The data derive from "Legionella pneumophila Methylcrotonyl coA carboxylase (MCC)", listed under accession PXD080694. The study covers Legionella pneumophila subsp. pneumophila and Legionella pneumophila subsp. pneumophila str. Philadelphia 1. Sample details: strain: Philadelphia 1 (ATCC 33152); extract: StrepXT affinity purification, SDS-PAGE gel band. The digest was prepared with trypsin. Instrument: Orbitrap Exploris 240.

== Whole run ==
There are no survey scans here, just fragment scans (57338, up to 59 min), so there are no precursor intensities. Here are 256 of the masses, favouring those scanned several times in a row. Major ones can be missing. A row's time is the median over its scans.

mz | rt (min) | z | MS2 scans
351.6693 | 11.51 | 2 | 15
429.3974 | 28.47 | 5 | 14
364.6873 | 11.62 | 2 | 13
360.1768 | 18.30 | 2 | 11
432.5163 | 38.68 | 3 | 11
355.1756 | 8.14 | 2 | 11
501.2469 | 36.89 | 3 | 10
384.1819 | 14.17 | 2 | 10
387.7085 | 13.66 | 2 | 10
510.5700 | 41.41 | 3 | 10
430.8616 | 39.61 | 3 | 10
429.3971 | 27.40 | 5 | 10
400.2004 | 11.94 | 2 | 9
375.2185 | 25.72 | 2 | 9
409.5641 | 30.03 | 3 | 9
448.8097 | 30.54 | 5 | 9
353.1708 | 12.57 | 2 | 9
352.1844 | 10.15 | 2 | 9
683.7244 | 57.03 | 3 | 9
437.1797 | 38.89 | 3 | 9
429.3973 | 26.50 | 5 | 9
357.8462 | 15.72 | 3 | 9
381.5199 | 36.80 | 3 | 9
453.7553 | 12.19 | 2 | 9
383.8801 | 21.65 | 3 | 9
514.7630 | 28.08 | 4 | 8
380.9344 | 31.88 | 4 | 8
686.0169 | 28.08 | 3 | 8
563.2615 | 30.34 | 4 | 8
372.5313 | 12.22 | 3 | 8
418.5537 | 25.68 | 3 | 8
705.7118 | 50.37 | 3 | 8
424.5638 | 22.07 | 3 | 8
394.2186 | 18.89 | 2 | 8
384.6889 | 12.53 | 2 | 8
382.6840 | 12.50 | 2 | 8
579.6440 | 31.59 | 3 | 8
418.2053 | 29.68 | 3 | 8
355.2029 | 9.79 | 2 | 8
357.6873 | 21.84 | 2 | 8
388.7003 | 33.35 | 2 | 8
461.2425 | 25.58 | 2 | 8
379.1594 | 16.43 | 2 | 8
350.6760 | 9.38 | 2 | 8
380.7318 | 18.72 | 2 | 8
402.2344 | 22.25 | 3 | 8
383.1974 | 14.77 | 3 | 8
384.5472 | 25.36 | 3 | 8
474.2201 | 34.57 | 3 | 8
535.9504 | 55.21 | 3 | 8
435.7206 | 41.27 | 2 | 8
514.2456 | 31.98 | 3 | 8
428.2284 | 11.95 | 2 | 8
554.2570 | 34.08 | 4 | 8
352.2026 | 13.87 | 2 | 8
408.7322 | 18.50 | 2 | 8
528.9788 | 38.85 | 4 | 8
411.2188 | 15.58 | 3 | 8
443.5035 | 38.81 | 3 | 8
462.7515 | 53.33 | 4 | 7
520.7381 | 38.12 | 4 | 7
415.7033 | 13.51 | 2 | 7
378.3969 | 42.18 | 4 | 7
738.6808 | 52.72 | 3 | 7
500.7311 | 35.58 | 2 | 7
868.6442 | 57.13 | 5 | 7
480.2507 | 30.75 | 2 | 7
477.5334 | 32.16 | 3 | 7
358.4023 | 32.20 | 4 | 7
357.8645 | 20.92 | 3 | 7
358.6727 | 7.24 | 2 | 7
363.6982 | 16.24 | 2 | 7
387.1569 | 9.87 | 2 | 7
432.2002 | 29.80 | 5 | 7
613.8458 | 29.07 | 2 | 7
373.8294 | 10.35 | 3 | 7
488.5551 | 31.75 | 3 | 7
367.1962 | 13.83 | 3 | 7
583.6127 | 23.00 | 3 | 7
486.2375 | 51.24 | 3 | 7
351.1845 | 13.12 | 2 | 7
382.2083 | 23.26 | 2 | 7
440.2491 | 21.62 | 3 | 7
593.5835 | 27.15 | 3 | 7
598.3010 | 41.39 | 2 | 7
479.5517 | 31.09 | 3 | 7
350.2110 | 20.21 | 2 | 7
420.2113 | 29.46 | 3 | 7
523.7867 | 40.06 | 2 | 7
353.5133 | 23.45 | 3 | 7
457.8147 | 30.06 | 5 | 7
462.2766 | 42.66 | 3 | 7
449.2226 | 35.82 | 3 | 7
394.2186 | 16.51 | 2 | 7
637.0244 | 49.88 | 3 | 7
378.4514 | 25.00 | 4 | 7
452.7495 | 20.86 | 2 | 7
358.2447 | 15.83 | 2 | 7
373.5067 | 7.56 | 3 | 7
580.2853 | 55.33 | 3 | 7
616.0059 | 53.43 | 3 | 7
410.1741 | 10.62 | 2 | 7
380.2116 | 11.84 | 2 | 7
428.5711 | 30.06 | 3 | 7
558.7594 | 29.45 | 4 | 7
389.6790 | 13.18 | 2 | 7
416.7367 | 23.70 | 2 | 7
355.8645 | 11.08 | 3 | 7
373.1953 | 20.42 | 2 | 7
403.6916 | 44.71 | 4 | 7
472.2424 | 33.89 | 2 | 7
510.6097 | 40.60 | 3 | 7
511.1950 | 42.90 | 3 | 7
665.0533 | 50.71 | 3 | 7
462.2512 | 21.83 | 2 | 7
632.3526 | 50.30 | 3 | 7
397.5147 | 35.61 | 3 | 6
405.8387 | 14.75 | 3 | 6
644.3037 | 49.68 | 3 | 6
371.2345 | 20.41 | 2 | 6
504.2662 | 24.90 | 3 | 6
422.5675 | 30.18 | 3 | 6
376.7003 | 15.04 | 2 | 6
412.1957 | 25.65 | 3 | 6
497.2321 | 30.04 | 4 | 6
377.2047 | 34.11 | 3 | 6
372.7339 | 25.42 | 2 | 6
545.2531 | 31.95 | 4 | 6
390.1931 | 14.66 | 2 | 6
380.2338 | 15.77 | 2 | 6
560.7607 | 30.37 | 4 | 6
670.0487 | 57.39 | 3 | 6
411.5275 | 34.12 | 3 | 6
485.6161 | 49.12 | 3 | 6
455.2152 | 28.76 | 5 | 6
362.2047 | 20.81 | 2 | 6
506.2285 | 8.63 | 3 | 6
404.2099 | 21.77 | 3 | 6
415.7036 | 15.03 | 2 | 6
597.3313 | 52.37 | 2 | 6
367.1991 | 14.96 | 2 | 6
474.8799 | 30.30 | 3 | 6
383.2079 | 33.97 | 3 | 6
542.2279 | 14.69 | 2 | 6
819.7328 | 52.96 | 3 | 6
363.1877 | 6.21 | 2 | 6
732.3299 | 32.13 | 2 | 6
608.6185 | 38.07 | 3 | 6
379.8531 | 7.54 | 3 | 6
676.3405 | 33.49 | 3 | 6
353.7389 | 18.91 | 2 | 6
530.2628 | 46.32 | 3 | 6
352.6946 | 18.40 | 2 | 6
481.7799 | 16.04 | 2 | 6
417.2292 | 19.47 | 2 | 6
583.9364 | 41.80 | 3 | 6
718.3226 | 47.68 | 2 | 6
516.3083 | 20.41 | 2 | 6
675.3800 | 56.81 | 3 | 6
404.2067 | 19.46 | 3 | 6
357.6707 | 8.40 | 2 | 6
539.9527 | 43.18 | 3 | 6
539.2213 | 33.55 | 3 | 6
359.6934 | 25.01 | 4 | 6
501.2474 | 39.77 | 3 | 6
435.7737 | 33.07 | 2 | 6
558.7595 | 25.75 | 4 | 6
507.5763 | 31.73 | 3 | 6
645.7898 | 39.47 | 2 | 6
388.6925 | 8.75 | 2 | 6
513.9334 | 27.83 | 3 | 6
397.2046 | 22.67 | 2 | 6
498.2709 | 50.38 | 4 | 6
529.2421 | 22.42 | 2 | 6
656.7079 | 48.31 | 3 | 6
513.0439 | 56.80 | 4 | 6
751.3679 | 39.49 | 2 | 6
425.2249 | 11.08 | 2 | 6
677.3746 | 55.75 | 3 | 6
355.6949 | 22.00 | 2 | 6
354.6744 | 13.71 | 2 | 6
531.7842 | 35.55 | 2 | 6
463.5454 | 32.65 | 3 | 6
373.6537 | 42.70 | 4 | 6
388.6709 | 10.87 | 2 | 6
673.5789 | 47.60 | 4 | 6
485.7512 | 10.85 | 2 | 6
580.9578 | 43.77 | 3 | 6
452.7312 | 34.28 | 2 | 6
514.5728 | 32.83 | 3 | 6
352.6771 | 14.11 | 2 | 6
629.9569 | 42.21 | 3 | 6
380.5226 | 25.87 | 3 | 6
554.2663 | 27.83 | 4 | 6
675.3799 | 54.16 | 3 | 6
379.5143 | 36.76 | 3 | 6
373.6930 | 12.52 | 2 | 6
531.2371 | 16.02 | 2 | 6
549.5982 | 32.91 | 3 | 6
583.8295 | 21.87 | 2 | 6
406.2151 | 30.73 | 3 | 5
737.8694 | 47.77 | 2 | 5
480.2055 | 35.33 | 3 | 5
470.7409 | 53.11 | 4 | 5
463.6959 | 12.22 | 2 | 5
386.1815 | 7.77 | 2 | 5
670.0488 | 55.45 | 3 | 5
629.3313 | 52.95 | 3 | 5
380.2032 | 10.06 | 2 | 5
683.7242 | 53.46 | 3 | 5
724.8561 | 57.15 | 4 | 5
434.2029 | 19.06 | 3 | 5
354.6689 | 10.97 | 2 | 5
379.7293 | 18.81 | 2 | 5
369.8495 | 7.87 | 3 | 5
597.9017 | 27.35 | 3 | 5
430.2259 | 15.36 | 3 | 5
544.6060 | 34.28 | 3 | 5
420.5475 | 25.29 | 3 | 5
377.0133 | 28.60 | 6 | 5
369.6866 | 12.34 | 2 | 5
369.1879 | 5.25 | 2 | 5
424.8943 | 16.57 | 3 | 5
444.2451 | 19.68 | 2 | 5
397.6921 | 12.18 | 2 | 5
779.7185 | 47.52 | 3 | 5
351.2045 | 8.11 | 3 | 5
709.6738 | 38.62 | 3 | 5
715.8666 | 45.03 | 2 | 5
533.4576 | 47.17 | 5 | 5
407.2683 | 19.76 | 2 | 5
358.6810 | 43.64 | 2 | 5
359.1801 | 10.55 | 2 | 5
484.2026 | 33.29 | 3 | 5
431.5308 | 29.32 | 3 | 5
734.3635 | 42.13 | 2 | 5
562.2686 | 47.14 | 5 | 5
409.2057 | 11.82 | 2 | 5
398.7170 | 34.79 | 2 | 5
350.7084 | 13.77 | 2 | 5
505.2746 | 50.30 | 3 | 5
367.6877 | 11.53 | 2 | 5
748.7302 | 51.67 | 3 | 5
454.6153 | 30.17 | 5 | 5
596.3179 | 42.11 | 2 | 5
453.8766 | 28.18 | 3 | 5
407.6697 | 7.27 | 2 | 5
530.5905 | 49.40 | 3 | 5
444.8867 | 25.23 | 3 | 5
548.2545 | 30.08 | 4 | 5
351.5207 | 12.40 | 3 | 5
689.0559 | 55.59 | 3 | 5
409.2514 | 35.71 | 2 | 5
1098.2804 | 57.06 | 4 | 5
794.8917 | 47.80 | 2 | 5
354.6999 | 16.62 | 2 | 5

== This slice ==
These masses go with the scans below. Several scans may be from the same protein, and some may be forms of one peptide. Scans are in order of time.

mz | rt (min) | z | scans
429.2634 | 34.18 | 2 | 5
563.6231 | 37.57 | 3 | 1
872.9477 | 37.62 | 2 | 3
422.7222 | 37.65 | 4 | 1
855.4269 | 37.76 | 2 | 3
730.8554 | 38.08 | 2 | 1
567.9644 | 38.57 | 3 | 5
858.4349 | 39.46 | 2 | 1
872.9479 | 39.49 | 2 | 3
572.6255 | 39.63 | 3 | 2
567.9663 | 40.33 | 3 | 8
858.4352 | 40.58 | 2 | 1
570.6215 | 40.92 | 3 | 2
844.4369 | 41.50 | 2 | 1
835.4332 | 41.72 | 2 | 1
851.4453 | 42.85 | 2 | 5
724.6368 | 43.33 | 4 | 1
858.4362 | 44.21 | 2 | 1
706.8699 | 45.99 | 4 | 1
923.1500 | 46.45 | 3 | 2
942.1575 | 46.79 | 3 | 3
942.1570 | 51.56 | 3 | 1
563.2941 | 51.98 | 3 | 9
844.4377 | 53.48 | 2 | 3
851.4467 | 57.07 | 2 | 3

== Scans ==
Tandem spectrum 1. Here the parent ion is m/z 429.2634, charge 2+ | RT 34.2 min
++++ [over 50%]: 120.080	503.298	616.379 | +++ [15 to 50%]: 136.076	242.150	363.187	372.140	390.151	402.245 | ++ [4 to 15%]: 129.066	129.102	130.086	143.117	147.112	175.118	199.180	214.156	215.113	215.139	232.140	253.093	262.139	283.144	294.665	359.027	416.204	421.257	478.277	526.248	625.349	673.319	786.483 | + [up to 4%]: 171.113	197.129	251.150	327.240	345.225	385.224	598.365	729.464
Sequence: AGIITGIGR, probability 0.99
Assignments: 129.066 is b2, 143.117 is GI-CO internal, 171.113 is GI internal, 175.118 is y1, 197.129 is IT-H2O internal, 214.156 is a3, 215.113 is y2-NH3, 215.139 is IT internal, 232.140 is y2, 242.150 is b3, 345.225 is y3, 385.224 is y4-NH3, 402.245 is y4, 503.298 is y5, 598.365 is y6-H2O, 616.379 is y6, 729.464 is y7, 786.483 is y8

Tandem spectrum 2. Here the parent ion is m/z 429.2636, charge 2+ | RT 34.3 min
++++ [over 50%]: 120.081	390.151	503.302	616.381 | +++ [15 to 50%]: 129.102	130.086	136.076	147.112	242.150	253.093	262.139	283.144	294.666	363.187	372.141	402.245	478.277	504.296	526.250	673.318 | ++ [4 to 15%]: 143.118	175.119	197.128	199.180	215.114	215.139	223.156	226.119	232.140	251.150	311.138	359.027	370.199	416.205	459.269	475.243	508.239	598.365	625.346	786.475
The same precursor as scan 1 and at about the same time. Shared peaks include that scan's b3, y1, y2, y4, y6 and y8.
Sequence: AGIITGIGR, probability 0.99
Assignments: 175.119 is y1, 215.114 is y2-NH3, 232.140 is y2, 242.150 is b3, 402.245 is y4, 598.365 is y6-H2O, 616.381 is y6, 786.475 is y8

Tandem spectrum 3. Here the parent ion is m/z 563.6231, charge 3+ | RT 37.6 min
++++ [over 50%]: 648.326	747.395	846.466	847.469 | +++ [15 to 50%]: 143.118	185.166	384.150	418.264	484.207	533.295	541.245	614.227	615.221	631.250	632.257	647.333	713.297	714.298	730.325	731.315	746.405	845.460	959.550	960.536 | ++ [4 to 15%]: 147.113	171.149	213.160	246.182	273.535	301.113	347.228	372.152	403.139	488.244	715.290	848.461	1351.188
Sequence: VAGNEC[Carbamidomethyl]VIVVN[Deamidated]DATVK, probability 0.98
Assignments: 143.118 is a2, 147.113 is y1, 185.166 is VI-CO internal, 213.160 is VI internal, 246.182 is y2, 301.113 is GNE internal, 347.228 is y3, 372.152 is AGNE internal, 418.264 is y4, 533.295 is y5, 614.227 is b6-NH3, 631.250 is b6, 648.326 is y6, 713.297 is b7-NH3, 730.325 is b7, 747.395 is y7, 846.466 is y8, 959.550 is y9

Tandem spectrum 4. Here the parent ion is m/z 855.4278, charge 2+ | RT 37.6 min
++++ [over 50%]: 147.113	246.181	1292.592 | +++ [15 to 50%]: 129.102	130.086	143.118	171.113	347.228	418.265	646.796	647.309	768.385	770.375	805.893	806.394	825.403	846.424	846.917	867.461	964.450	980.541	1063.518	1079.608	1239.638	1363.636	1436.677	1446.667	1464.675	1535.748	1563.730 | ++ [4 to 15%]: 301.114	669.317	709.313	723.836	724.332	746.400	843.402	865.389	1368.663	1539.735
Compared with scan 3, this peptide measures about 20.99 Da heavier. Shared peaks include scan 3's y1, y2, y3 and y4. Moved by the same mass: scan 3's y6 to 669.317, y7 to 768.385, y8 to 867.461, y9 to 980.541.
Sequence: VAGNEC[Carbamidomethyl]VIVVNDATVK plus a sodium ion in place of a proton (+21.982 Da), site not determined, probability 0.90
Assignments: 129.102 is y1-H2O, 130.086 is y1-NH3, 143.118 is a2, 147.113 is y1, 171.113 is b2, 246.181 is y2, 301.114 is GNE internal, 347.228 is y3, 418.265 is y4, 669.317 is y6, 768.385 is y7, 770.375 is y14(2+), 805.893 is y15(2+), 806.394 is y15(2+) 13C, 843.402 is b8, 846.424 is precursor-H2O(2+), 846.917 is precursor-NH3(2+), 867.461 is y8, 980.541 is y9, 1079.608 is y10, 1239.638 is y11, 1292.592 is b12, 1363.636 is b13, 1436.677 is a14, 1446.667 is b14-H2O, 1464.675 is b14, 1535.748 is a15, 1539.735 is y14, 1563.730 is b15

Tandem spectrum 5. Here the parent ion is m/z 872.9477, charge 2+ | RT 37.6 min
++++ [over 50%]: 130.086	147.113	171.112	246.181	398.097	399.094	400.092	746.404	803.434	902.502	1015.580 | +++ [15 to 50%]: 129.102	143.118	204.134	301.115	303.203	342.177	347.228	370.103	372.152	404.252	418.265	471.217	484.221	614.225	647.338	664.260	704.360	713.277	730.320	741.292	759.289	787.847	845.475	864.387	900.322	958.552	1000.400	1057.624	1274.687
Relative to scan 4, the neutral mass is about 35.04 Da heavier. Recurring here: that scan's b2, y1, y2, y3 and y4. Shifted by that mass: that scan's y6 to 704.360, y7 to 803.434, y8 to 902.502, y9 to 1015.580, y11 to 1274.687.
Sequence: VAGNEC[Carbamidomethyl]VIVVND[Carbamidomethyl]ATVK, probability 0.60
Assignments: 129.102 is y1-H2O, 130.086 is y1-NH3, 143.118 is a2, 147.113 is y1, 171.112 is b2, 246.181 is y2, 301.115 is GNE internal, 342.177 is b4, 347.228 is y3, 372.152 is AGNE internal, 418.265 is y4, 471.217 is b5, 614.225 is b6-NH3, 704.360 is y6, 730.320 is b7, 803.434 is y7, 902.502 is y8, 1015.580 is y9, 1274.687 is y11

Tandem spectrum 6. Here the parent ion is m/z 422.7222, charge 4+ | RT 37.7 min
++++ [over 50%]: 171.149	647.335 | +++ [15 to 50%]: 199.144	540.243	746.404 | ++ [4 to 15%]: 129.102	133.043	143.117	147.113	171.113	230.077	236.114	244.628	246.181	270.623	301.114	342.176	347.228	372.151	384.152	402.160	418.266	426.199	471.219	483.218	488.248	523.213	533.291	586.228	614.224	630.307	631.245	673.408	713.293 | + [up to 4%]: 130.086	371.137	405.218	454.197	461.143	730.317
Compared with scan 3, this peptide measures about 0.99 Da lighter. Recurring here: scan 3's b6, b7, y1, y2, y3, y4 and y5. Moved by the same mass: scan 3's y6 to 647.335, y7 to 746.404.
Sequence: VAGNEC[Carbamidomethyl]VIVVNDATVK, probability 0.99
Assignments: 129.102 is y1-H2O, 130.086 is y1-NH3, 133.043 is immonium C(cam), 143.117 is a2, 147.113 is y1, 171.113 is b2, 171.149 is VV-CO internal, 199.144 is VV internal, 230.077 is ND internal, 246.181 is y2, 301.114 is GNE internal, 342.176 is b4, 347.228 is y3, 372.151 is AGNE internal, 402.160 is NDAT internal, 418.266 is y4, 454.197 is b5-NH3, 461.143 is GNEC[Carbamidomethyl] internal, 471.219 is b5, 533.291 is y5, 614.224 is b6-NH3, 630.307 is y6-NH3, 631.245 is b6, 647.335 is y6, 713.293 is b7-NH3, 730.317 is b7, 746.404 is y7

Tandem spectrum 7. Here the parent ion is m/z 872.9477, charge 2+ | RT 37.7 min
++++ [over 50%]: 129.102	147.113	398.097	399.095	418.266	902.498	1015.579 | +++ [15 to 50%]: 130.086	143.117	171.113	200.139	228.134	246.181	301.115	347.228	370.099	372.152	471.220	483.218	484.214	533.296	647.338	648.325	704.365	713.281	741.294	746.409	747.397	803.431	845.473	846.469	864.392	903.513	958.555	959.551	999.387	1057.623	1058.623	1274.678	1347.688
Sequence: VAGNEC[Carbamidomethyl]VIVVND[Carbamidomethyl]ATVK, probability 0.25; VAGNE[Carbamidomethyl]C[Carbamidomethyl]VIVVNDATVK, probability 0.05
Assignments for the first candidate: 129.102 is y1-H2O, 130.086 is y1-NH3, 143.117 is a2, 147.113 is y1, 171.113 is b2, 200.139 is a3, 228.134 is b3, 246.181 is y2, 301.115 is GNE internal, 347.228 is y3, 372.152 is AGNE internal, 418.266 is y4, 471.220 is b5, 704.365 is y6, 803.431 is y7, 902.498 is y8, 1015.579 is y9, 1274.678 is y11

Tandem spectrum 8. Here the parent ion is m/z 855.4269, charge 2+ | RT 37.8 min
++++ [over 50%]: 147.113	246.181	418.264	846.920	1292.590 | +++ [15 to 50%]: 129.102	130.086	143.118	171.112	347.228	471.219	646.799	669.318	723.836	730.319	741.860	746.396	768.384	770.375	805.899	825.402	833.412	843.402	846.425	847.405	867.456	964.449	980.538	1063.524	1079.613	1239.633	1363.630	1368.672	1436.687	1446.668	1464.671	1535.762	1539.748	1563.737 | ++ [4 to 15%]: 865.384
Same precursor as scan 4 and at about the same time. Shared peaks include scan 4's y7, y8, y9, y10, y11, y14, y14(2+) and y15(2+).
Sequence: VAGNEC[Carbamidomethyl]VIVVNDATVK with a sodium ion in place of a proton (+21.982 Da); the site is not settled, probability 0.90
Assignments: 129.102 is y1-H2O, 130.086 is y1-NH3, 143.118 is a2, 147.113 is y1, 171.112 is b2, 246.181 is y2, 347.228 is y3, 418.264 is y4, 471.219 is b5, 669.318 is y6, 730.319 is b7, 741.860 is y13(2+), 768.384 is y7, 770.375 is y14(2+), 805.899 is y15(2+), 825.402 is b8-H2O, 843.402 is b8, 846.425 is precursor-H2O(2+), 846.920 is precursor-NH3(2+), 867.456 is y8, 980.538 is y9, 1079.613 is y10, 1239.633 is y11, 1292.590 is b12, 1363.630 is b13, 1368.672 is y12, 1436.687 is a14, 1446.668 is b14-H2O, 1464.671 is b14, 1539.748 is y14, 1563.737 is b15

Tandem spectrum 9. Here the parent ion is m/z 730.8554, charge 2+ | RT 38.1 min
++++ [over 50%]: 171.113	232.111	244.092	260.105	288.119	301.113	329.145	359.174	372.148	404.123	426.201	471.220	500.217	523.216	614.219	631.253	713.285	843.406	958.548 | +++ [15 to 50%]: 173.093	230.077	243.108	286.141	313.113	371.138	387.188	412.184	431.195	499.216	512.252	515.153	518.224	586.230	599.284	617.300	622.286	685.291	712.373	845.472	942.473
Against scan 6, this peptide measures about 227.16 Da lighter. Recurring here: that scan's b2, b5 and b6.
Sequence: VAGNEC[Carbamidomethyl]VIVVNDAT, probability 0.80
Assignments: 171.113 is b2, 173.093 is y2-H2O, 243.108 is AGN internal, 288.119 is y3-H2O, 301.113 is GNE internal, 329.145 is VND internal, 404.123 is NEC[Carbamidomethyl] internal, 471.220 is b5, 614.219 is b6-NH3, 631.253 is b6, 713.285 is b7-NH3, 843.406 is b8, 942.473 is b9

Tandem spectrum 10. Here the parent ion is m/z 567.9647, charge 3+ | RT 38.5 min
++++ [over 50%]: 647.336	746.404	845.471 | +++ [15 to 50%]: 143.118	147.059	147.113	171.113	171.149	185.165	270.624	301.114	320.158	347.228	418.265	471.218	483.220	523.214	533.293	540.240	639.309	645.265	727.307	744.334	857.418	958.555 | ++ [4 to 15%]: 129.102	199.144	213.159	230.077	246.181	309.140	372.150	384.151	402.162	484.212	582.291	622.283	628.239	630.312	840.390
Against scan 6, the neutral mass is about 14.01 Da heavier. Recurring here: scan 6's b5, y1, y2, y3, y4, y5, y6 and y7. Shifted by that mass: scan 6's b6 to 645.265, b7 to 744.334.
Sequence: VAGNEC[Propionamide]VIVVNDATVK, probability 0.90
Assignments: 129.102 is y1-H2O, 143.118 is a2, 147.113 is y1, 171.113 is b2, 171.149 is VV-CO internal, 185.165 is VI-CO internal, 199.144 is VV internal, 213.159 is VI internal, 230.077 is ND internal, 246.181 is y2, 301.114 is GNE internal, 347.228 is y3, 372.150 is AGNE internal, 402.162 is NDAT internal, 418.265 is y4, 471.218 is b5, 533.293 is y5, 628.239 is b6-NH3, 630.312 is y6-NH3, 645.265 is b6, 647.336 is y6, 727.307 is b7-NH3, 744.334 is b7, 746.404 is y7, 840.390 is b8-NH3, 845.471 is y8, 857.418 is b8, 958.555 is y9

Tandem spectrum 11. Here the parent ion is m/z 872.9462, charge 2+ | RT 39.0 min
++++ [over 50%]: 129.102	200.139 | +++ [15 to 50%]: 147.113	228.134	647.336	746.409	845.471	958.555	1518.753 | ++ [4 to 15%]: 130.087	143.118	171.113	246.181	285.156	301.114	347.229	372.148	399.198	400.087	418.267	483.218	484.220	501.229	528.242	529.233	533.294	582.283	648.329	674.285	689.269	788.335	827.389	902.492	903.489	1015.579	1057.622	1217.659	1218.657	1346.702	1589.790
Compared with scan 6, this peptide measures about 57.02 Da heavier. Shared peaks include scan 6's y1, y2, y3, y4, y5, y6 and y7. Moved by the same mass: that scan's b2 to 228.134, b4 to 399.198, b5 to 528.242.
Sequence: [Carbamidomethyl]-VAGNEC[Carbamidomethyl]VIVVNDATVK, probability 0.70
Assignments: 129.102 is a1, 130.087 is y1-NH3, 147.113 is y1, 200.139 is a2, 228.134 is b2, 246.181 is y2, 285.156 is b3, 301.114 is GNE internal, 347.229 is y3, 399.198 is b4, 418.267 is y4, 528.242 is b5, 533.294 is y5, 647.336 is y6, 746.409 is y7, 845.471 is y8, 958.555 is y9, 1057.622 is y10, 1217.659 is y11, 1218.657 is y11 13C, 1346.702 is y12

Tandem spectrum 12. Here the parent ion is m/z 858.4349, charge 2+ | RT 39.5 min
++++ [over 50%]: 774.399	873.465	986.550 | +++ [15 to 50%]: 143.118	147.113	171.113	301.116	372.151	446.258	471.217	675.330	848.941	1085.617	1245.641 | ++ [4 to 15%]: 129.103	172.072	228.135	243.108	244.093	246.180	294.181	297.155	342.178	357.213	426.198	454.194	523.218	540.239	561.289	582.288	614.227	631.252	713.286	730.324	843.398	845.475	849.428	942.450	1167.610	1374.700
Relative to scan 6, this peptide measures about 28.00 Da heavier. Recurring here: scan 6's b2, b4, b5, b6, b7, y1 and y2. Shifted by that mass: that scan's y4 to 446.258, y5 to 561.289, y6 to 675.330, y7 to 774.399.
Sequence: VAGNEC[Carbamidomethyl]VIVVNDAT[Formyl]VK, probability 0.90
Assignments: 129.103 is y1-H2O, 143.118 is a2, 147.113 is y1, 171.113 is b2, 172.072 is GN internal, 228.135 is b3, 243.108 is AGN internal, 244.093 is NE internal, 246.180 is y2, 301.116 is GNE internal, 342.178 is b4, 357.213 is y3-H2O, 372.151 is AGNE internal, 446.258 is y4, 454.194 is b5-NH3, 471.217 is b5, 561.289 is y5, 614.227 is b6-NH3, 631.252 is b6, 675.330 is y6, 713.286 is b7-NH3, 730.324 is b7, 774.399 is y7, 843.398 is b8, 849.428 is precursor-H2O(2+), 873.465 is y8, 986.550 is y9, 1085.617 is y10, 1245.641 is y11, 1374.700 is y12

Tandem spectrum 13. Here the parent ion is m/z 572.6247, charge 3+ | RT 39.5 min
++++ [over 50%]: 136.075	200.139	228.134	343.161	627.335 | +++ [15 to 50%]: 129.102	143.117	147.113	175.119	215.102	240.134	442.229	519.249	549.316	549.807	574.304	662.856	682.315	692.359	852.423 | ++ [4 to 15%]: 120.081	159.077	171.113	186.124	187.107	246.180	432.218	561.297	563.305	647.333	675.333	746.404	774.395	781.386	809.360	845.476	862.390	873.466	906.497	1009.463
The same neutral mass as scan 12, at another charge and at about the same time. Recurring here: scan 12's b2, b3, y1, y2, y5, y6, y7 and y8.
Sequence: VAGNEC[Carbamidomethyl]VIVVNDAT[Formyl]VK, probability 0.85
Assignments: 129.102 is y1-H2O, 143.117 is a2, 147.113 is y1, 171.113 is b2, 200.139 is a3, 228.134 is b3, 246.180 is y2, 561.297 is y5, 675.333 is y6, 774.395 is y7, 873.466 is y8

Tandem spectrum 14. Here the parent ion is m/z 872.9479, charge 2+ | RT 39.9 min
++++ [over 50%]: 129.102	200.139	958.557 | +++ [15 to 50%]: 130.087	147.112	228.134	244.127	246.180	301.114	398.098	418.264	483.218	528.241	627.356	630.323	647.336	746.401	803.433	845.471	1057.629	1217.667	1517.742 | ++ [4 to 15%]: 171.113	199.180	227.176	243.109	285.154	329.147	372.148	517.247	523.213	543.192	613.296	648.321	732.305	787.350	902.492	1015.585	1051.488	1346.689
Relative to scan 6, the neutral mass is about 57.02 Da heavier. Recurring here: that scan's y1, y2, y4, y6 and y7. Moved by the same mass: that scan's b2 to 228.134, b5 to 528.241, b7 to 787.350.
Sequence: [Carbamidomethyl]-VAGNEC[Carbamidomethyl]VIVVNDATVK, probability 0.60
Assignments: 129.102 is a1, 130.087 is y1-NH3, 147.112 is y1, 200.139 is a2, 228.134 is b2, 243.109 is AGN internal, 246.180 is y2, 285.154 is b3, 301.114 is GNE internal, 329.147 is VND internal, 372.148 is AGNE internal, 418.264 is y4, 528.241 is b5, 647.336 is y6, 746.401 is y7, 787.350 is b7, 845.471 is y8, 958.557 is y9, 1057.629 is y10, 1217.667 is y11, 1346.689 is y12, 1517.742 is y14

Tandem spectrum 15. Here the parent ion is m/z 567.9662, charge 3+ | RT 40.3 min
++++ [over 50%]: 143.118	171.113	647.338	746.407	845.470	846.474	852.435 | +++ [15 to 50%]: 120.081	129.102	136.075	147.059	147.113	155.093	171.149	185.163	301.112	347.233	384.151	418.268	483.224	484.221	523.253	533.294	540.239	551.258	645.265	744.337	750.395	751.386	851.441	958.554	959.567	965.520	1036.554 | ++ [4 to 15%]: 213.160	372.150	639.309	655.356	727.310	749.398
The same precursor as scan 10, but 2 min later. Shared peaks include that scan's y1, y3, y4, y5, y6, y7, y8 and y9.
Sequence: VAGNEC[Propionamide]VIVVNDATVK, probability 0.70
Assignments: 129.102 is y1-H2O, 143.118 is a2, 147.113 is y1, 171.113 is b2, 213.160 is VI internal, 347.233 is y3, 372.150 is AGNE internal, 418.268 is y4, 533.294 is y5, 645.265 is b6, 647.338 is y6, 727.310 is b7-NH3, 744.337 is b7, 746.407 is y7, 845.470 is y8, 846.474 is y8 13C, 851.441 is precursor(2+), 958.554 is y9

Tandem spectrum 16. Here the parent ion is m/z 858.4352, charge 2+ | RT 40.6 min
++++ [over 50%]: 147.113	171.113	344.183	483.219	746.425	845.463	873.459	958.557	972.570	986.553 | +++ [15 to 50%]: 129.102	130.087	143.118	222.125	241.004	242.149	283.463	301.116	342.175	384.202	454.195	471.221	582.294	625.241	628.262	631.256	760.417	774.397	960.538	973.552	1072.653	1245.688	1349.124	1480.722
Same precursor as scan 12. Recurring here: that scan's b2, b4, b5, b6, y1, y7, y8 and y9.
Sequence: VAGNEC[Carbamidomethyl]VIVVNDAT[Formyl]VK, probability 0.80
Assignments: 129.102 is y1-H2O, 130.087 is y1-NH3, 143.118 is a2, 147.113 is y1, 171.113 is b2, 301.116 is GNE internal, 342.175 is b4, 454.195 is b5-NH3, 471.221 is b5, 631.256 is b6, 774.397 is y7, 873.459 is y8, 986.553 is y9

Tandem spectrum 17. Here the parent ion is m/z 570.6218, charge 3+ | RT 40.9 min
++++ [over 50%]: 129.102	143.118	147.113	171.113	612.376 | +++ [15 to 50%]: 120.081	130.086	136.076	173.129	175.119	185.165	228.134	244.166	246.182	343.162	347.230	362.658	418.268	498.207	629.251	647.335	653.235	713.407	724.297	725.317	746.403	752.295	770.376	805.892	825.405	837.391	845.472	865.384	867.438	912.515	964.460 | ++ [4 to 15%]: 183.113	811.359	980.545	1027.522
The same neutral mass as scan 4, at another charge, but 3 min later. A modification may sit on another residue here, which would move the fragments between the two sites. Recurring here: that scan's b2, y1, y2, y3, y4, y14(2+) and y15(2+).
Sequence: VAGNEC[Carbamidomethyl]VIVVNDATVK with a sodium ion in place of a proton (+21.982 Da) (unlocalised), probability 0.90
Assignments: 129.102 is y1-H2O, 130.086 is y1-NH3, 143.118 is a2, 147.113 is y1, 171.113 is b2, 228.134 is b3, 246.182 is y2, 347.230 is y3, 418.268 is y4, 647.335 is y6, 653.235 is b6, 746.403 is y7, 752.295 is b7, 770.376 is y14(2+), 805.892 is y15(2+), 837.391 is a8, 845.472 is y8, 865.384 is b8, 964.460 is b9

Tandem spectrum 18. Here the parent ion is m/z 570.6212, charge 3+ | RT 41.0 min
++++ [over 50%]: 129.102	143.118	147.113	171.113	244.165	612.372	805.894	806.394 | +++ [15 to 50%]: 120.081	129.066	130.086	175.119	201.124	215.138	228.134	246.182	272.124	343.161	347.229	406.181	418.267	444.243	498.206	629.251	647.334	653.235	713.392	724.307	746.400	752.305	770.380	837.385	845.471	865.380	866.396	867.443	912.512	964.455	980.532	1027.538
Same neutral mass as scan 4, at another charge, but 3 min later. A modification may sit on another residue here, which would move the fragments between the two sites. Recurring here: that scan's b2, y1, y2, y3, y4, y14(2+) and y15(2+).
Sequence: VAGNEC[Carbamidomethyl]VIVVNDATVK with a sodium ion in place of a proton (+21.982 Da) (unlocalised), probability 0.90
Assignments: 129.066 is AG internal, 129.102 is y1-H2O, 130.086 is y1-NH3, 143.118 is a2, 147.113 is y1, 171.113 is b2, 201.124 is y4-NH3(2+), 228.134 is b3, 246.182 is y2, 347.229 is y3, 418.267 is y4, 647.334 is y6, 653.235 is b6, 724.307 is a7, 746.400 is y7, 752.305 is b7, 770.380 is y14(2+), 805.894 is y15(2+), 806.394 is y15(2+) 13C, 837.385 is a8, 845.471 is y8, 865.380 is b8, 964.455 is b9

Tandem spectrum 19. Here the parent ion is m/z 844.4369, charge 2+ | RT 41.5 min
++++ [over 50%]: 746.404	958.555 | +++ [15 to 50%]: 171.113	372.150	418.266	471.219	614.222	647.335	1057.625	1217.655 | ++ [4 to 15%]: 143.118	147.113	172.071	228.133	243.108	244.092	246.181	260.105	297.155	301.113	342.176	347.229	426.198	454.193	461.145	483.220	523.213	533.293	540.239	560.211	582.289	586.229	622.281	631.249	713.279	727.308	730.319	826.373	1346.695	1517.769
The same neutral mass as scan 6, at another charge, but 4 min later. The peaks in common include that scan's b7, y1, y2, y3, y4, y5, y6 and y7.
Sequence: VAGNEC[Carbamidomethyl]VIVVNDATVK, probability 0.99
Assignments: 143.118 is a2, 147.113 is y1, 171.113 is b2, 172.071 is GN internal, 228.133 is b3, 243.108 is AGN internal, 244.092 is NE internal, 246.181 is y2, 260.105 is C[Carbamidomethyl]V internal, 301.113 is GNE internal, 342.176 is b4, 347.229 is y3, 372.150 is AGNE internal, 418.266 is y4, 454.193 is b5-NH3, 461.145 is GNEC[Carbamidomethyl] internal, 471.219 is b5, 533.293 is y5, 614.222 is b6-NH3, 631.249 is b6, 647.335 is y6, 730.319 is b7, 746.404 is y7, 826.373 is b8-NH3, 958.555 is y9, 1057.625 is y10, 1217.655 is y11, 1346.695 is y12, 1517.769 is y14

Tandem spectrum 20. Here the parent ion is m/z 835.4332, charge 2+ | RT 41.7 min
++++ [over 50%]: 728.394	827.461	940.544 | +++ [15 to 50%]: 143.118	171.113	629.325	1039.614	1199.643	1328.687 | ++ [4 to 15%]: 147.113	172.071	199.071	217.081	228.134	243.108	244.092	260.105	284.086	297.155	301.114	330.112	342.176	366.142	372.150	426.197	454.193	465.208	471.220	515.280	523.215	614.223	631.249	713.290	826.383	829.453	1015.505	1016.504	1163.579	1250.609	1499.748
Sequence: VAGNEC[Carbamidomethyl]VIVVNDAT[Dehydrated]VK, probability 0.45; VAGNEC[Carbamidomethyl]VIVVND[Dehydrated]ATVK, probability 0.40
Assignments for the first candidate: 143.118 is a2, 147.113 is y1, 171.113 is b2, 172.071 is GN internal, 228.134 is b3, 243.108 is AGN internal, 244.092 is NE internal, 260.105 is C[Carbamidomethyl]V internal, 301.114 is GNE internal, 342.176 is b4, 372.150 is AGNE internal, 454.193 is b5-NH3, 471.220 is b5, 515.280 is y5, 614.223 is b6-NH3, 629.325 is y6, 631.249 is b6, 713.290 is b7-NH3, 728.394 is y7, 826.383 is b8-NH3, 827.461 is y8, 940.544 is y9, 1039.614 is y10, 1199.643 is y11, 1328.687 is y12, 1499.748 is y14

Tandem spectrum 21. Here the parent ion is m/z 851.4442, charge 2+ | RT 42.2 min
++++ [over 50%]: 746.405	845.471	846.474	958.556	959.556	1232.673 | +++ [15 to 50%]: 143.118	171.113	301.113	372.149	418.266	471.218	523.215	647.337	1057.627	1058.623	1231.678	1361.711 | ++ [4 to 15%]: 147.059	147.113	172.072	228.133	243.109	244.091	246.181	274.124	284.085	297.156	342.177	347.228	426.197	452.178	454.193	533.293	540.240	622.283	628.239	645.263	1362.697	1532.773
The same neutral mass as scan 10, in a different charge state, but 4 min later. Recurring here: that scan's y2, y3, y4, y5, y6, y7, y8 and y9.
Sequence: VAGNEC[Propionamide]VIVVNDATVK, probability 0.90
Assignments: 143.118 is a2, 147.113 is y1, 171.113 is b2, 172.072 is GN internal, 228.133 is b3, 243.109 is AGN internal, 244.091 is NE internal, 246.181 is y2, 274.124 is C[Propionamide]V internal, 301.113 is GNE internal, 342.177 is b4, 347.228 is y3, 372.149 is AGNE internal, 418.266 is y4, 454.193 is b5-NH3, 471.218 is b5, 533.293 is y5, 628.239 is b6-NH3, 645.263 is b6, 647.337 is y6, 746.405 is y7, 845.471 is y8, 846.474 is y8 13C, 958.556 is y9, 1057.627 is y10, 1231.678 is y11

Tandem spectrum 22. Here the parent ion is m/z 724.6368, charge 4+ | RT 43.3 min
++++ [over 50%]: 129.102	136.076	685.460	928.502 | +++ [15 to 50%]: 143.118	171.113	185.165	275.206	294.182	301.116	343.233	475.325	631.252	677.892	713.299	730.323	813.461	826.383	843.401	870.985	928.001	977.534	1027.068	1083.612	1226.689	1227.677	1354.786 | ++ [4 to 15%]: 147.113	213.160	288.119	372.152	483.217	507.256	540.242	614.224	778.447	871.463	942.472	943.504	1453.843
Against scan 6, this peptide measures about 1207.66 Da heavier. The peaks in common include scan 6's b2, b6, b7 and y1. Moved by the same mass: that scan's y2 to 1453.843 (y13 here).
Sequence: VAGNEC[Carbamidomethyl]VIVVNDATVKGGTYYPLTVKK, probability 0.99
Assignments: 129.102 is y1-H2O, 136.076 is immonium Y, 143.118 is a2, 147.113 is y1, 171.113 is b2, 185.165 is VI-CO internal, 213.160 is VI internal, 275.206 is y2, 288.119 is DAT internal, 301.116 is GNE internal, 343.233 is y6(2+), 372.152 is AGNE internal, 475.325 is y4, 614.224 is b6-NH3, 631.252 is b6, 677.892 is y12(2+), 685.460 is y6, 713.299 is b7-NH3, 730.323 is b7, 813.461 is y15(2+), 826.383 is b8-NH3, 843.401 is b8, 870.985 is y16(2+), 928.001 is y17(2+), 928.502 is y17(2+) 13C, 942.472 is b9, 977.534 is y18(2+), 1027.068 is y19(2+), 1083.612 is y20(2+), 1226.689 is y11, 1354.786 is y12, 1453.843 is y13

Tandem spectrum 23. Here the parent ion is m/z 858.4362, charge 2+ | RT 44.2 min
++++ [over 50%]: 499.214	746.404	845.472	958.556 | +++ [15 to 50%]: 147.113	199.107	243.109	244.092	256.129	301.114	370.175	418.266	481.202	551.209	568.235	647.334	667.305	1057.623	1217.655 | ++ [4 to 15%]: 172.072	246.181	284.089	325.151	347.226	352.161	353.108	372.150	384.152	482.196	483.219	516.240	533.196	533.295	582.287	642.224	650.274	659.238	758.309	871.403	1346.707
Against scan 6, the neutral mass is about 28.00 Da heavier. Recurring here: scan 6's y1, y2, y3, y4, y5, y6 and y7. Shifted by that mass: scan 6's b2 to 199.107, b4 to 370.175, b5 to 499.214, b6 to 659.238, b7 to 758.309.
Sequence: [Formyl]-VAGNEC[Carbamidomethyl]VIVVNDATVK, probability 0.85
Assignments: 147.113 is y1, 172.072 is GN internal, 199.107 is b2, 243.109 is AGN internal, 244.092 is NE internal, 246.181 is y2, 256.129 is b3, 301.114 is GNE internal, 347.226 is y3, 352.161 is b4-H2O, 370.175 is b4, 372.150 is AGNE internal, 418.266 is y4, 481.202 is b5-H2O, 499.214 is b5, 533.295 is y5, 642.224 is b6-NH3, 647.334 is y6, 659.238 is b6, 746.404 is y7, 758.309 is b7, 845.472 is y8, 871.403 is b8, 958.556 is y9, 1057.623 is y10, 1217.655 is y11, 1346.707 is y12

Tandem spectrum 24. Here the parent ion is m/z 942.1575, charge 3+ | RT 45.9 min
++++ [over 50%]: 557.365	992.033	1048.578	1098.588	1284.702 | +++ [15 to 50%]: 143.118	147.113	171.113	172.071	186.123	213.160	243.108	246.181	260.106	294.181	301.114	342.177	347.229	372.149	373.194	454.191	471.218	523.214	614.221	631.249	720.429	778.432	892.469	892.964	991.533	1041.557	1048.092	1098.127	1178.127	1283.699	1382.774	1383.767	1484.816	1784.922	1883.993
Against scan 22, the neutral mass is about 71.07 Da lighter. The peaks in common include scan 22's b2, b6 and y1. Moved by the same mass, divided by the ion's charge: that scan's y12 to 1283.699 (y11 here), y13 to 1382.774 (y12 here), y19(2+) to 991.533 (y18(2+) here).
Sequence: VAGNEC[Carbamidomethyl]VIVVNDATVK[Carbamidomethyl]GGTYYPLTVK, probability 0.75
Assignments: 143.118 is a2, 147.113 is y1, 171.113 is b2, 172.071 is GN internal, 213.160 is VI internal, 243.108 is AGN internal, 246.181 is y2, 260.106 is C[Carbamidomethyl]V internal, 301.114 is GNE internal, 342.177 is b4, 347.229 is y3, 372.149 is AGNE internal, 454.191 is b5-NH3, 471.218 is b5, 557.365 is y5, 614.221 is b6-NH3, 631.249 is b6, 720.429 is y6, 991.533 is y18(2+), 1098.588 is y10, 1283.699 is y11, 1284.702 is y11 13C, 1382.774 is y12, 1383.767 is y12 13C

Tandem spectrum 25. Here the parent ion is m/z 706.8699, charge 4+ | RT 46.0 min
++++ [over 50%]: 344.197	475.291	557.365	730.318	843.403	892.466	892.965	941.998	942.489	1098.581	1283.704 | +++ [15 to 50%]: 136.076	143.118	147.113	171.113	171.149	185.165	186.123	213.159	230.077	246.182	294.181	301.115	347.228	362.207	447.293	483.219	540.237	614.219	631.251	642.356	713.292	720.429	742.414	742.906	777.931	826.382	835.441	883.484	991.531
Relative to scan 22, this peptide measures about 71.07 Da lighter. The peaks in common include that scan's b2, b6, b7, b8 and y1. Shifted by that mass, divided by the ion's charge: that scan's y12 to 1283.704 (y11 here), y12(2+) to 642.356 (y11(2+) here), y15(2+) to 777.931 (y14(2+) here), y16(2+) to 835.441 (y15(2+) here), y18(2+) to 941.998 (y17(2+) here).
Sequence: VAGNEC[Carbamidomethyl]VIVVNDATVK[Carbamidomethyl]GGTYYPLTVK, probability 0.75
Assignments: 136.076 is immonium Y, 143.118 is a2, 147.113 is y1, 171.113 is b2, 185.165 is VI-CO internal, 213.159 is VI internal, 230.077 is ND internal, 246.182 is y2, 301.115 is GNE internal, 347.228 is y3, 557.365 is y5, 614.219 is b6-NH3, 631.251 is b6, 642.356 is y11(2+), 713.292 is b7-NH3, 720.429 is y6, 730.318 is b7, 742.414 is y13(2+), 777.931 is y14(2+), 826.382 is b8-NH3, 835.441 is y15(2+), 843.403 is b8, 883.484 is y7, 941.998 is y17(2+), 991.531 is y18(2+), 1098.581 is y10, 1283.704 is y11

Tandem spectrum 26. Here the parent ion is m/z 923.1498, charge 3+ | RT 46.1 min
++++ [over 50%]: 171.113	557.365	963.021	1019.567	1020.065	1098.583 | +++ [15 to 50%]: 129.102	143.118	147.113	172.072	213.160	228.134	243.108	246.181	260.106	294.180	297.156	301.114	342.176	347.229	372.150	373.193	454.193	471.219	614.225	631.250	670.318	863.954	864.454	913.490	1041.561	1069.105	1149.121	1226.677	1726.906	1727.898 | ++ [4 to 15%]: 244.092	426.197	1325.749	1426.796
Relative to scan 22, this peptide measures about 128.09 Da lighter. Recurring here: that scan's b2, b6 and y1. Shifted by that mass: scan 22's y4 to 347.229 (y3 here), y6 to 557.365 (y5 here), y11 to 1098.583 (y10 here), y12 to 1226.677 (y11 here), y13 to 1325.749 (y12 here).
Sequence: VAGNEC[Carbamidomethyl]VIVVNDATVKGGTYYPLTVK, probability 0.99
Assignments: 129.102 is y1-H2O, 143.118 is a2, 147.113 is y1, 171.113 is b2, 172.072 is GN internal, 213.160 is VI internal, 228.134 is b3, 243.108 is AGN internal, 244.092 is NE internal, 246.181 is y2, 260.106 is C[Carbamidomethyl]V internal, 301.114 is GNE internal, 342.176 is b4, 347.229 is y3, 372.150 is AGNE internal, 373.193 is C[Carbamidomethyl]VI internal, 454.193 is b5-NH3, 471.219 is b5, 557.365 is y5, 614.225 is b6-NH3, 631.250 is b6, 913.490 is y17(2+), 963.021 is y18(2+), 1019.567 is y19(2+), 1020.065 is y19(2+) 13C, 1069.105 is y20(2+), 1098.583 is y10, 1149.121 is y21(2+), 1226.677 is y11, 1325.749 is y12, 1426.796 is y13

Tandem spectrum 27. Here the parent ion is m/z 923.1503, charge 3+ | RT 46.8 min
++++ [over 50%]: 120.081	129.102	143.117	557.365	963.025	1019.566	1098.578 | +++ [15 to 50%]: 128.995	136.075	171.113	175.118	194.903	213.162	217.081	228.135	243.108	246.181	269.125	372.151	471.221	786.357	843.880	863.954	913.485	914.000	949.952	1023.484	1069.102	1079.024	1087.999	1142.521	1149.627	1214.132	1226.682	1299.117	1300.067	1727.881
The same precursor as scan 26. Shared peaks include scan 26's y2, y5, y10, y11, y17(2+), y18(2+), y19(2+) and y20(2+).
Sequence: VAGNEC[Carbamidomethyl]VIVVNDATVKGGTYYPLTVK, probability 0.90
Assignments: 129.102 is y1-H2O, 136.075 is immonium Y, 143.117 is a2, 171.113 is b2, 213.162 is VI internal, 228.135 is b3, 243.108 is AGN internal, 246.181 is y2, 372.151 is AGNE internal, 471.221 is b5, 557.365 is y5, 913.485 is y17(2+), 963.025 is y18(2+), 1019.566 is y19(2+), 1069.102 is y20(2+), 1098.578 is y10, 1226.682 is y11

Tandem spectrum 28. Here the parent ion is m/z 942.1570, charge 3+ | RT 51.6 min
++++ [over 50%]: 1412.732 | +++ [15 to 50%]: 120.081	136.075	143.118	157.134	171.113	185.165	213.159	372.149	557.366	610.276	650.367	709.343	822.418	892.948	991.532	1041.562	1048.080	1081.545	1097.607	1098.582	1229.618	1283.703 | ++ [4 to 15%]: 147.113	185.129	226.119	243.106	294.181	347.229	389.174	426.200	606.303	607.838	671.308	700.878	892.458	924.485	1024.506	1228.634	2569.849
Sequence: VAGNEC[Carbamidomethyl]VIVVNDATVK[Carbamidomethyl]GGTYYPLTVK, probability 0.40
Assignments: 136.075 is immonium Y, 143.118 is a2, 147.113 is y1, 171.113 is b2, 185.165 is VI-CO internal, 213.159 is VI internal, 347.229 is y3, 372.149 is AGNE internal, 557.366 is y5, 892.458 is b17(2+), 991.532 is y18(2+), 1024.506 is b10-NH3, 1041.562 is y9, 1048.080 is y19(2+), 1097.607 is y20(2+), 1098.582 is y10, 1283.703 is y11, 1412.732 is precursor(2+)

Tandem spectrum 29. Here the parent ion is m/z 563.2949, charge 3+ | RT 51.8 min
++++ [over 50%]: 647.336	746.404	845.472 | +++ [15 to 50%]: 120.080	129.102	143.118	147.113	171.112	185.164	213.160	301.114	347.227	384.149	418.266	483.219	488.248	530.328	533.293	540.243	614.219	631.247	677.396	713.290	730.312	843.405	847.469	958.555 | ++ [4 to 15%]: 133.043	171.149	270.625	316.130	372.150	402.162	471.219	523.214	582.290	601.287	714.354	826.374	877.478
Same neutral mass as scan 6, at another charge, but 14 min later. Shared peaks include that scan's b6, b7, y1, y3, y4, y5, y6 and y7.
Sequence: VAGNEC[Carbamidomethyl]VIVVNDATVK, probability 0.99
Assignments: 129.102 is y1-H2O, 133.043 is immonium C(cam), 143.118 is a2, 147.113 is y1, 171.112 is b2, 185.164 is VI-CO internal, 213.160 is VI internal, 301.114 is GNE internal, 347.227 is y3, 372.150 is AGNE internal, 402.162 is NDAT internal, 418.266 is y4, 471.219 is b5, 533.293 is y5, 614.219 is b6-NH3, 631.247 is b6, 647.336 is y6, 713.290 is b7-NH3, 730.312 is b7, 746.404 is y7, 826.374 is b8-NH3, 843.405 is b8, 845.472 is y8, 958.555 is y9

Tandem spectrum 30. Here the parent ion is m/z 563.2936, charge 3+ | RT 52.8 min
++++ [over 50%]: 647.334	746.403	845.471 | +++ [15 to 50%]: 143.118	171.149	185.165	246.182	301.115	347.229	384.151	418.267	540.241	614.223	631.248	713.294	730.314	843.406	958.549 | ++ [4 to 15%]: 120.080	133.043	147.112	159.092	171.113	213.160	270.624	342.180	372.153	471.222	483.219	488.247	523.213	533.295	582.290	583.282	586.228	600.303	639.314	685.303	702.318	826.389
Same neutral mass as scan 19, at another charge, but 11 min later. The peaks in common include scan 19's y1, y2, y3, y4, y5, y6, y7 and y9.
Sequence: VAGNEC[Carbamidomethyl]VIVVNDATVK, probability 0.99
Assignments: 133.043 is immonium C(cam), 143.118 is a2, 147.112 is y1, 171.113 is b2, 185.165 is VI-CO internal, 213.160 is VI internal, 246.182 is y2, 301.115 is GNE internal, 342.180 is b4, 347.229 is y3, 372.153 is AGNE internal, 418.267 is y4, 471.222 is b5, 533.295 is y5, 614.223 is b6-NH3, 631.248 is b6, 647.334 is y6, 702.318 is a7, 713.294 is b7-NH3, 730.314 is b7, 746.403 is y7, 826.389 is b8-NH3, 843.406 is b8, 845.471 is y8, 958.549 is y9

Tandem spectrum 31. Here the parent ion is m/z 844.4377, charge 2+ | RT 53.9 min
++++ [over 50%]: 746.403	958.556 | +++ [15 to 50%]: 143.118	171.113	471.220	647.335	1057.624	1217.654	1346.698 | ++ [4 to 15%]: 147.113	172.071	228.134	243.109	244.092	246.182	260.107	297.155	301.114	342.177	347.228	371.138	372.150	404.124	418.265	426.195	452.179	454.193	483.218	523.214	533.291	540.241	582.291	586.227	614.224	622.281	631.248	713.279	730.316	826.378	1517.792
Same neutral mass as scan 6, in a different charge state, but 16 min later. Shared peaks include scan 6's b7, y1, y2, y3, y4, y5, y6 and y7.
Sequence: VAGNEC[Carbamidomethyl]VIVVNDATVK, probability 0.99
Assignments: 143.118 is a2, 147.113 is y1, 171.113 is b2, 172.071 is GN internal, 228.134 is b3, 243.109 is AGN internal, 244.092 is NE internal, 246.182 is y2, 260.107 is C[Carbamidomethyl]V internal, 301.114 is GNE internal, 342.177 is b4, 347.228 is y3, 372.150 is AGNE internal, 404.124 is NEC[Carbamidomethyl] internal, 418.265 is y4, 454.193 is b5-NH3, 471.220 is b5, 533.291 is y5, 614.224 is b6-NH3, 631.248 is b6, 647.335 is y6, 730.316 is b7, 746.403 is y7, 826.378 is b8-NH3, 958.556 is y9, 1057.624 is y10, 1217.654 is y11, 1346.698 is y12

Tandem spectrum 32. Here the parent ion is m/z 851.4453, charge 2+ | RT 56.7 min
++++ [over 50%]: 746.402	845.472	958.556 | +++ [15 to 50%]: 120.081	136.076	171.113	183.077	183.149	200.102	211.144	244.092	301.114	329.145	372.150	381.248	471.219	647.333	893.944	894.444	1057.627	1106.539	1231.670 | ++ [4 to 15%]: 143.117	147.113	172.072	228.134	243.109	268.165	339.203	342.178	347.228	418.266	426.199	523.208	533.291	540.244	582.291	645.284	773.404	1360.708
The same precursor as scan 21, but 15 min later. The peaks in common include that scan's y4, y5, y6, y7, y8, y9, y10 and y11.
Sequence: VAGNEC[Propionamide]VIVVNDATVK, probability 0.90
Assignments: 143.117 is a2, 147.113 is y1, 171.113 is b2, 172.072 is GN internal, 228.134 is b3, 243.109 is AGN internal, 244.092 is NE internal, 301.114 is GNE internal, 329.145 is VND internal, 342.178 is b4, 347.228 is y3, 372.150 is AGNE internal, 418.266 is y4, 471.219 is b5, 533.291 is y5, 647.333 is y6, 746.402 is y7, 845.472 is y8, 958.556 is y9, 1057.627 is y10, 1231.670 is y11, 1360.708 is y12

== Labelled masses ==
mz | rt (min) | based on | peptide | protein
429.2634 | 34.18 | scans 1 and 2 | AGIITGIGR | Propionyl CoA carboxylase beta subunit (Q5ZUH1)
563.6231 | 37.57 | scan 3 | VAGNEC[Carbamidomethyl]VIVVN[Deamidated]DATVK | Propionyl CoA carboxylase beta subunit (Q5ZUH1)
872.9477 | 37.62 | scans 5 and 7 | VAGNEC[Carbamidomethyl]VIVVND[Carbamidomethyl]ATVK (uncertain) | Propionyl CoA carboxylase beta subunit (Q5ZUH1), if the peptide is right
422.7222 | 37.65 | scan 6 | VAGNEC[Carbamidomethyl]VIVVNDATVK | Propionyl CoA carboxylase beta subunit (Q5ZUH1)
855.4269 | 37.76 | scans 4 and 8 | VAGNEC[Carbamidomethyl]VIVVNDATVK with a sodium ion in place of a proton (+21.982 Da) (unlocalised) | Propionyl CoA carboxylase beta subunit (Q5ZUH1)
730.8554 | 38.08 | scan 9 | VAGNEC[Carbamidomethyl]VIVVNDAT (uncertain) | Propionyl CoA carboxylase beta subunit (Q5ZUH1), if the peptide is right
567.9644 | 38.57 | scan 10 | VAGNEC[Propionamide]VIVVNDATVK | Propionyl CoA carboxylase beta subunit (Q5ZUH1)
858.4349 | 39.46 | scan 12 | VAGNEC[Carbamidomethyl]VIVVNDAT[Formyl]VK | Propionyl CoA carboxylase beta subunit (Q5ZUH1)
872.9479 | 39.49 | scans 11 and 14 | [Carbamidomethyl]-VAGNEC[Carbamidomethyl]VIVVNDATVK (uncertain) | Propionyl CoA carboxylase beta subunit (Q5ZUH1), if the peptide is right
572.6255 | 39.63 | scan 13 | VAGNEC[Carbamidomethyl]VIVVNDAT[Formyl]VK | Propionyl CoA carboxylase beta subunit (Q5ZUH1)
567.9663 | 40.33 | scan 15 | VAGNEC[Propionamide]VIVVNDATVK (uncertain) | Propionyl CoA carboxylase beta subunit (Q5ZUH1), if the peptide is right
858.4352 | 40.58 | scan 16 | VAGNEC[Carbamidomethyl]VIVVNDAT[Formyl]VK (uncertain) | Propionyl CoA carboxylase beta subunit (Q5ZUH1), if the peptide is right
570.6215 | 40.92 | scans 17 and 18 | VAGNEC[Carbamidomethyl]VIVVNDATVK with a sodium ion in place of a proton (+21.982 Da); the site is not settled | Propionyl CoA carboxylase beta subunit (Q5ZUH1)
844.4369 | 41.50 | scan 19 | VAGNEC[Carbamidomethyl]VIVVNDATVK | Propionyl CoA carboxylase beta subunit (Q5ZUH1)
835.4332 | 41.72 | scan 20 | VAGNEC[Carbamidomethyl]VIVVNDAT[Dehydrated]VK (site uncertain) | Propionyl CoA carboxylase beta subunit (Q5ZUH1)
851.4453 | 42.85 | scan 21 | VAGNEC[Propionamide]VIVVNDATVK | Propionyl CoA carboxylase beta subunit (Q5ZUH1)
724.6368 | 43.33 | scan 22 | VAGNEC[Carbamidomethyl]VIVVNDATVKGGTYYPLTVKK | Propionyl CoA carboxylase beta subunit (Q5ZUH1)
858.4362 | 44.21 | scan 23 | [Formyl]-VAGNEC[Carbamidomethyl]VIVVNDATVK | Propionyl CoA carboxylase beta subunit (Q5ZUH1)
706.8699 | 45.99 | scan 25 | VAGNEC[Carbamidomethyl]VIVVNDATVK[Carbamidomethyl]GGTYYPLTVK (uncertain) | Propionyl CoA carboxylase beta subunit (Q5ZUH1), if the peptide is right
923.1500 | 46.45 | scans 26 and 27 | VAGNEC[Carbamidomethyl]VIVVNDATVKGGTYYPLTVK | Propionyl CoA carboxylase beta subunit (Q5ZUH1)
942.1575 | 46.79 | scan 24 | VAGNEC[Carbamidomethyl]VIVVNDATVK[Carbamidomethyl]GGTYYPLTVK (uncertain) | Propionyl CoA carboxylase beta subunit (Q5ZUH1), if the peptide is right
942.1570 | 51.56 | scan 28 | VAGNEC[Carbamidomethyl]VIVVNDATVK[Carbamidomethyl]GGTYYPLTVK (only a guess) | Propionyl CoA carboxylase beta subunit (Q5ZUH1), if the peptide is right
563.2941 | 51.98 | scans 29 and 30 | VAGNEC[Carbamidomethyl]VIVVNDATVK | Propionyl CoA carboxylase beta subunit (Q5ZUH1)
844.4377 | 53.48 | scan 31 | VAGNEC[Carbamidomethyl]VIVVNDATVK | Propionyl CoA carboxylase beta subunit (Q5ZUH1)
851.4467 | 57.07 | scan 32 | VAGNEC[Propionamide]VIVVNDATVK | Propionyl CoA carboxylase beta subunit (Q5ZUH1)

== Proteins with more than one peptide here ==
- Scans 1, 2, 3, 4, 6, 8, 10, 12, 13, 17, 18, 19, 20, 21, 22, 23, 26, 27, 29, 30, 31 and 32: 4 peptides of Propionyl CoA carboxylase beta subunit (lpg1827, Q5ZUH1). These scans cover residues 89-124 of its 535 residues. Scans 5, 7, 9, 11, 14, 15, 16, 24, 25 and 28 may belong here too.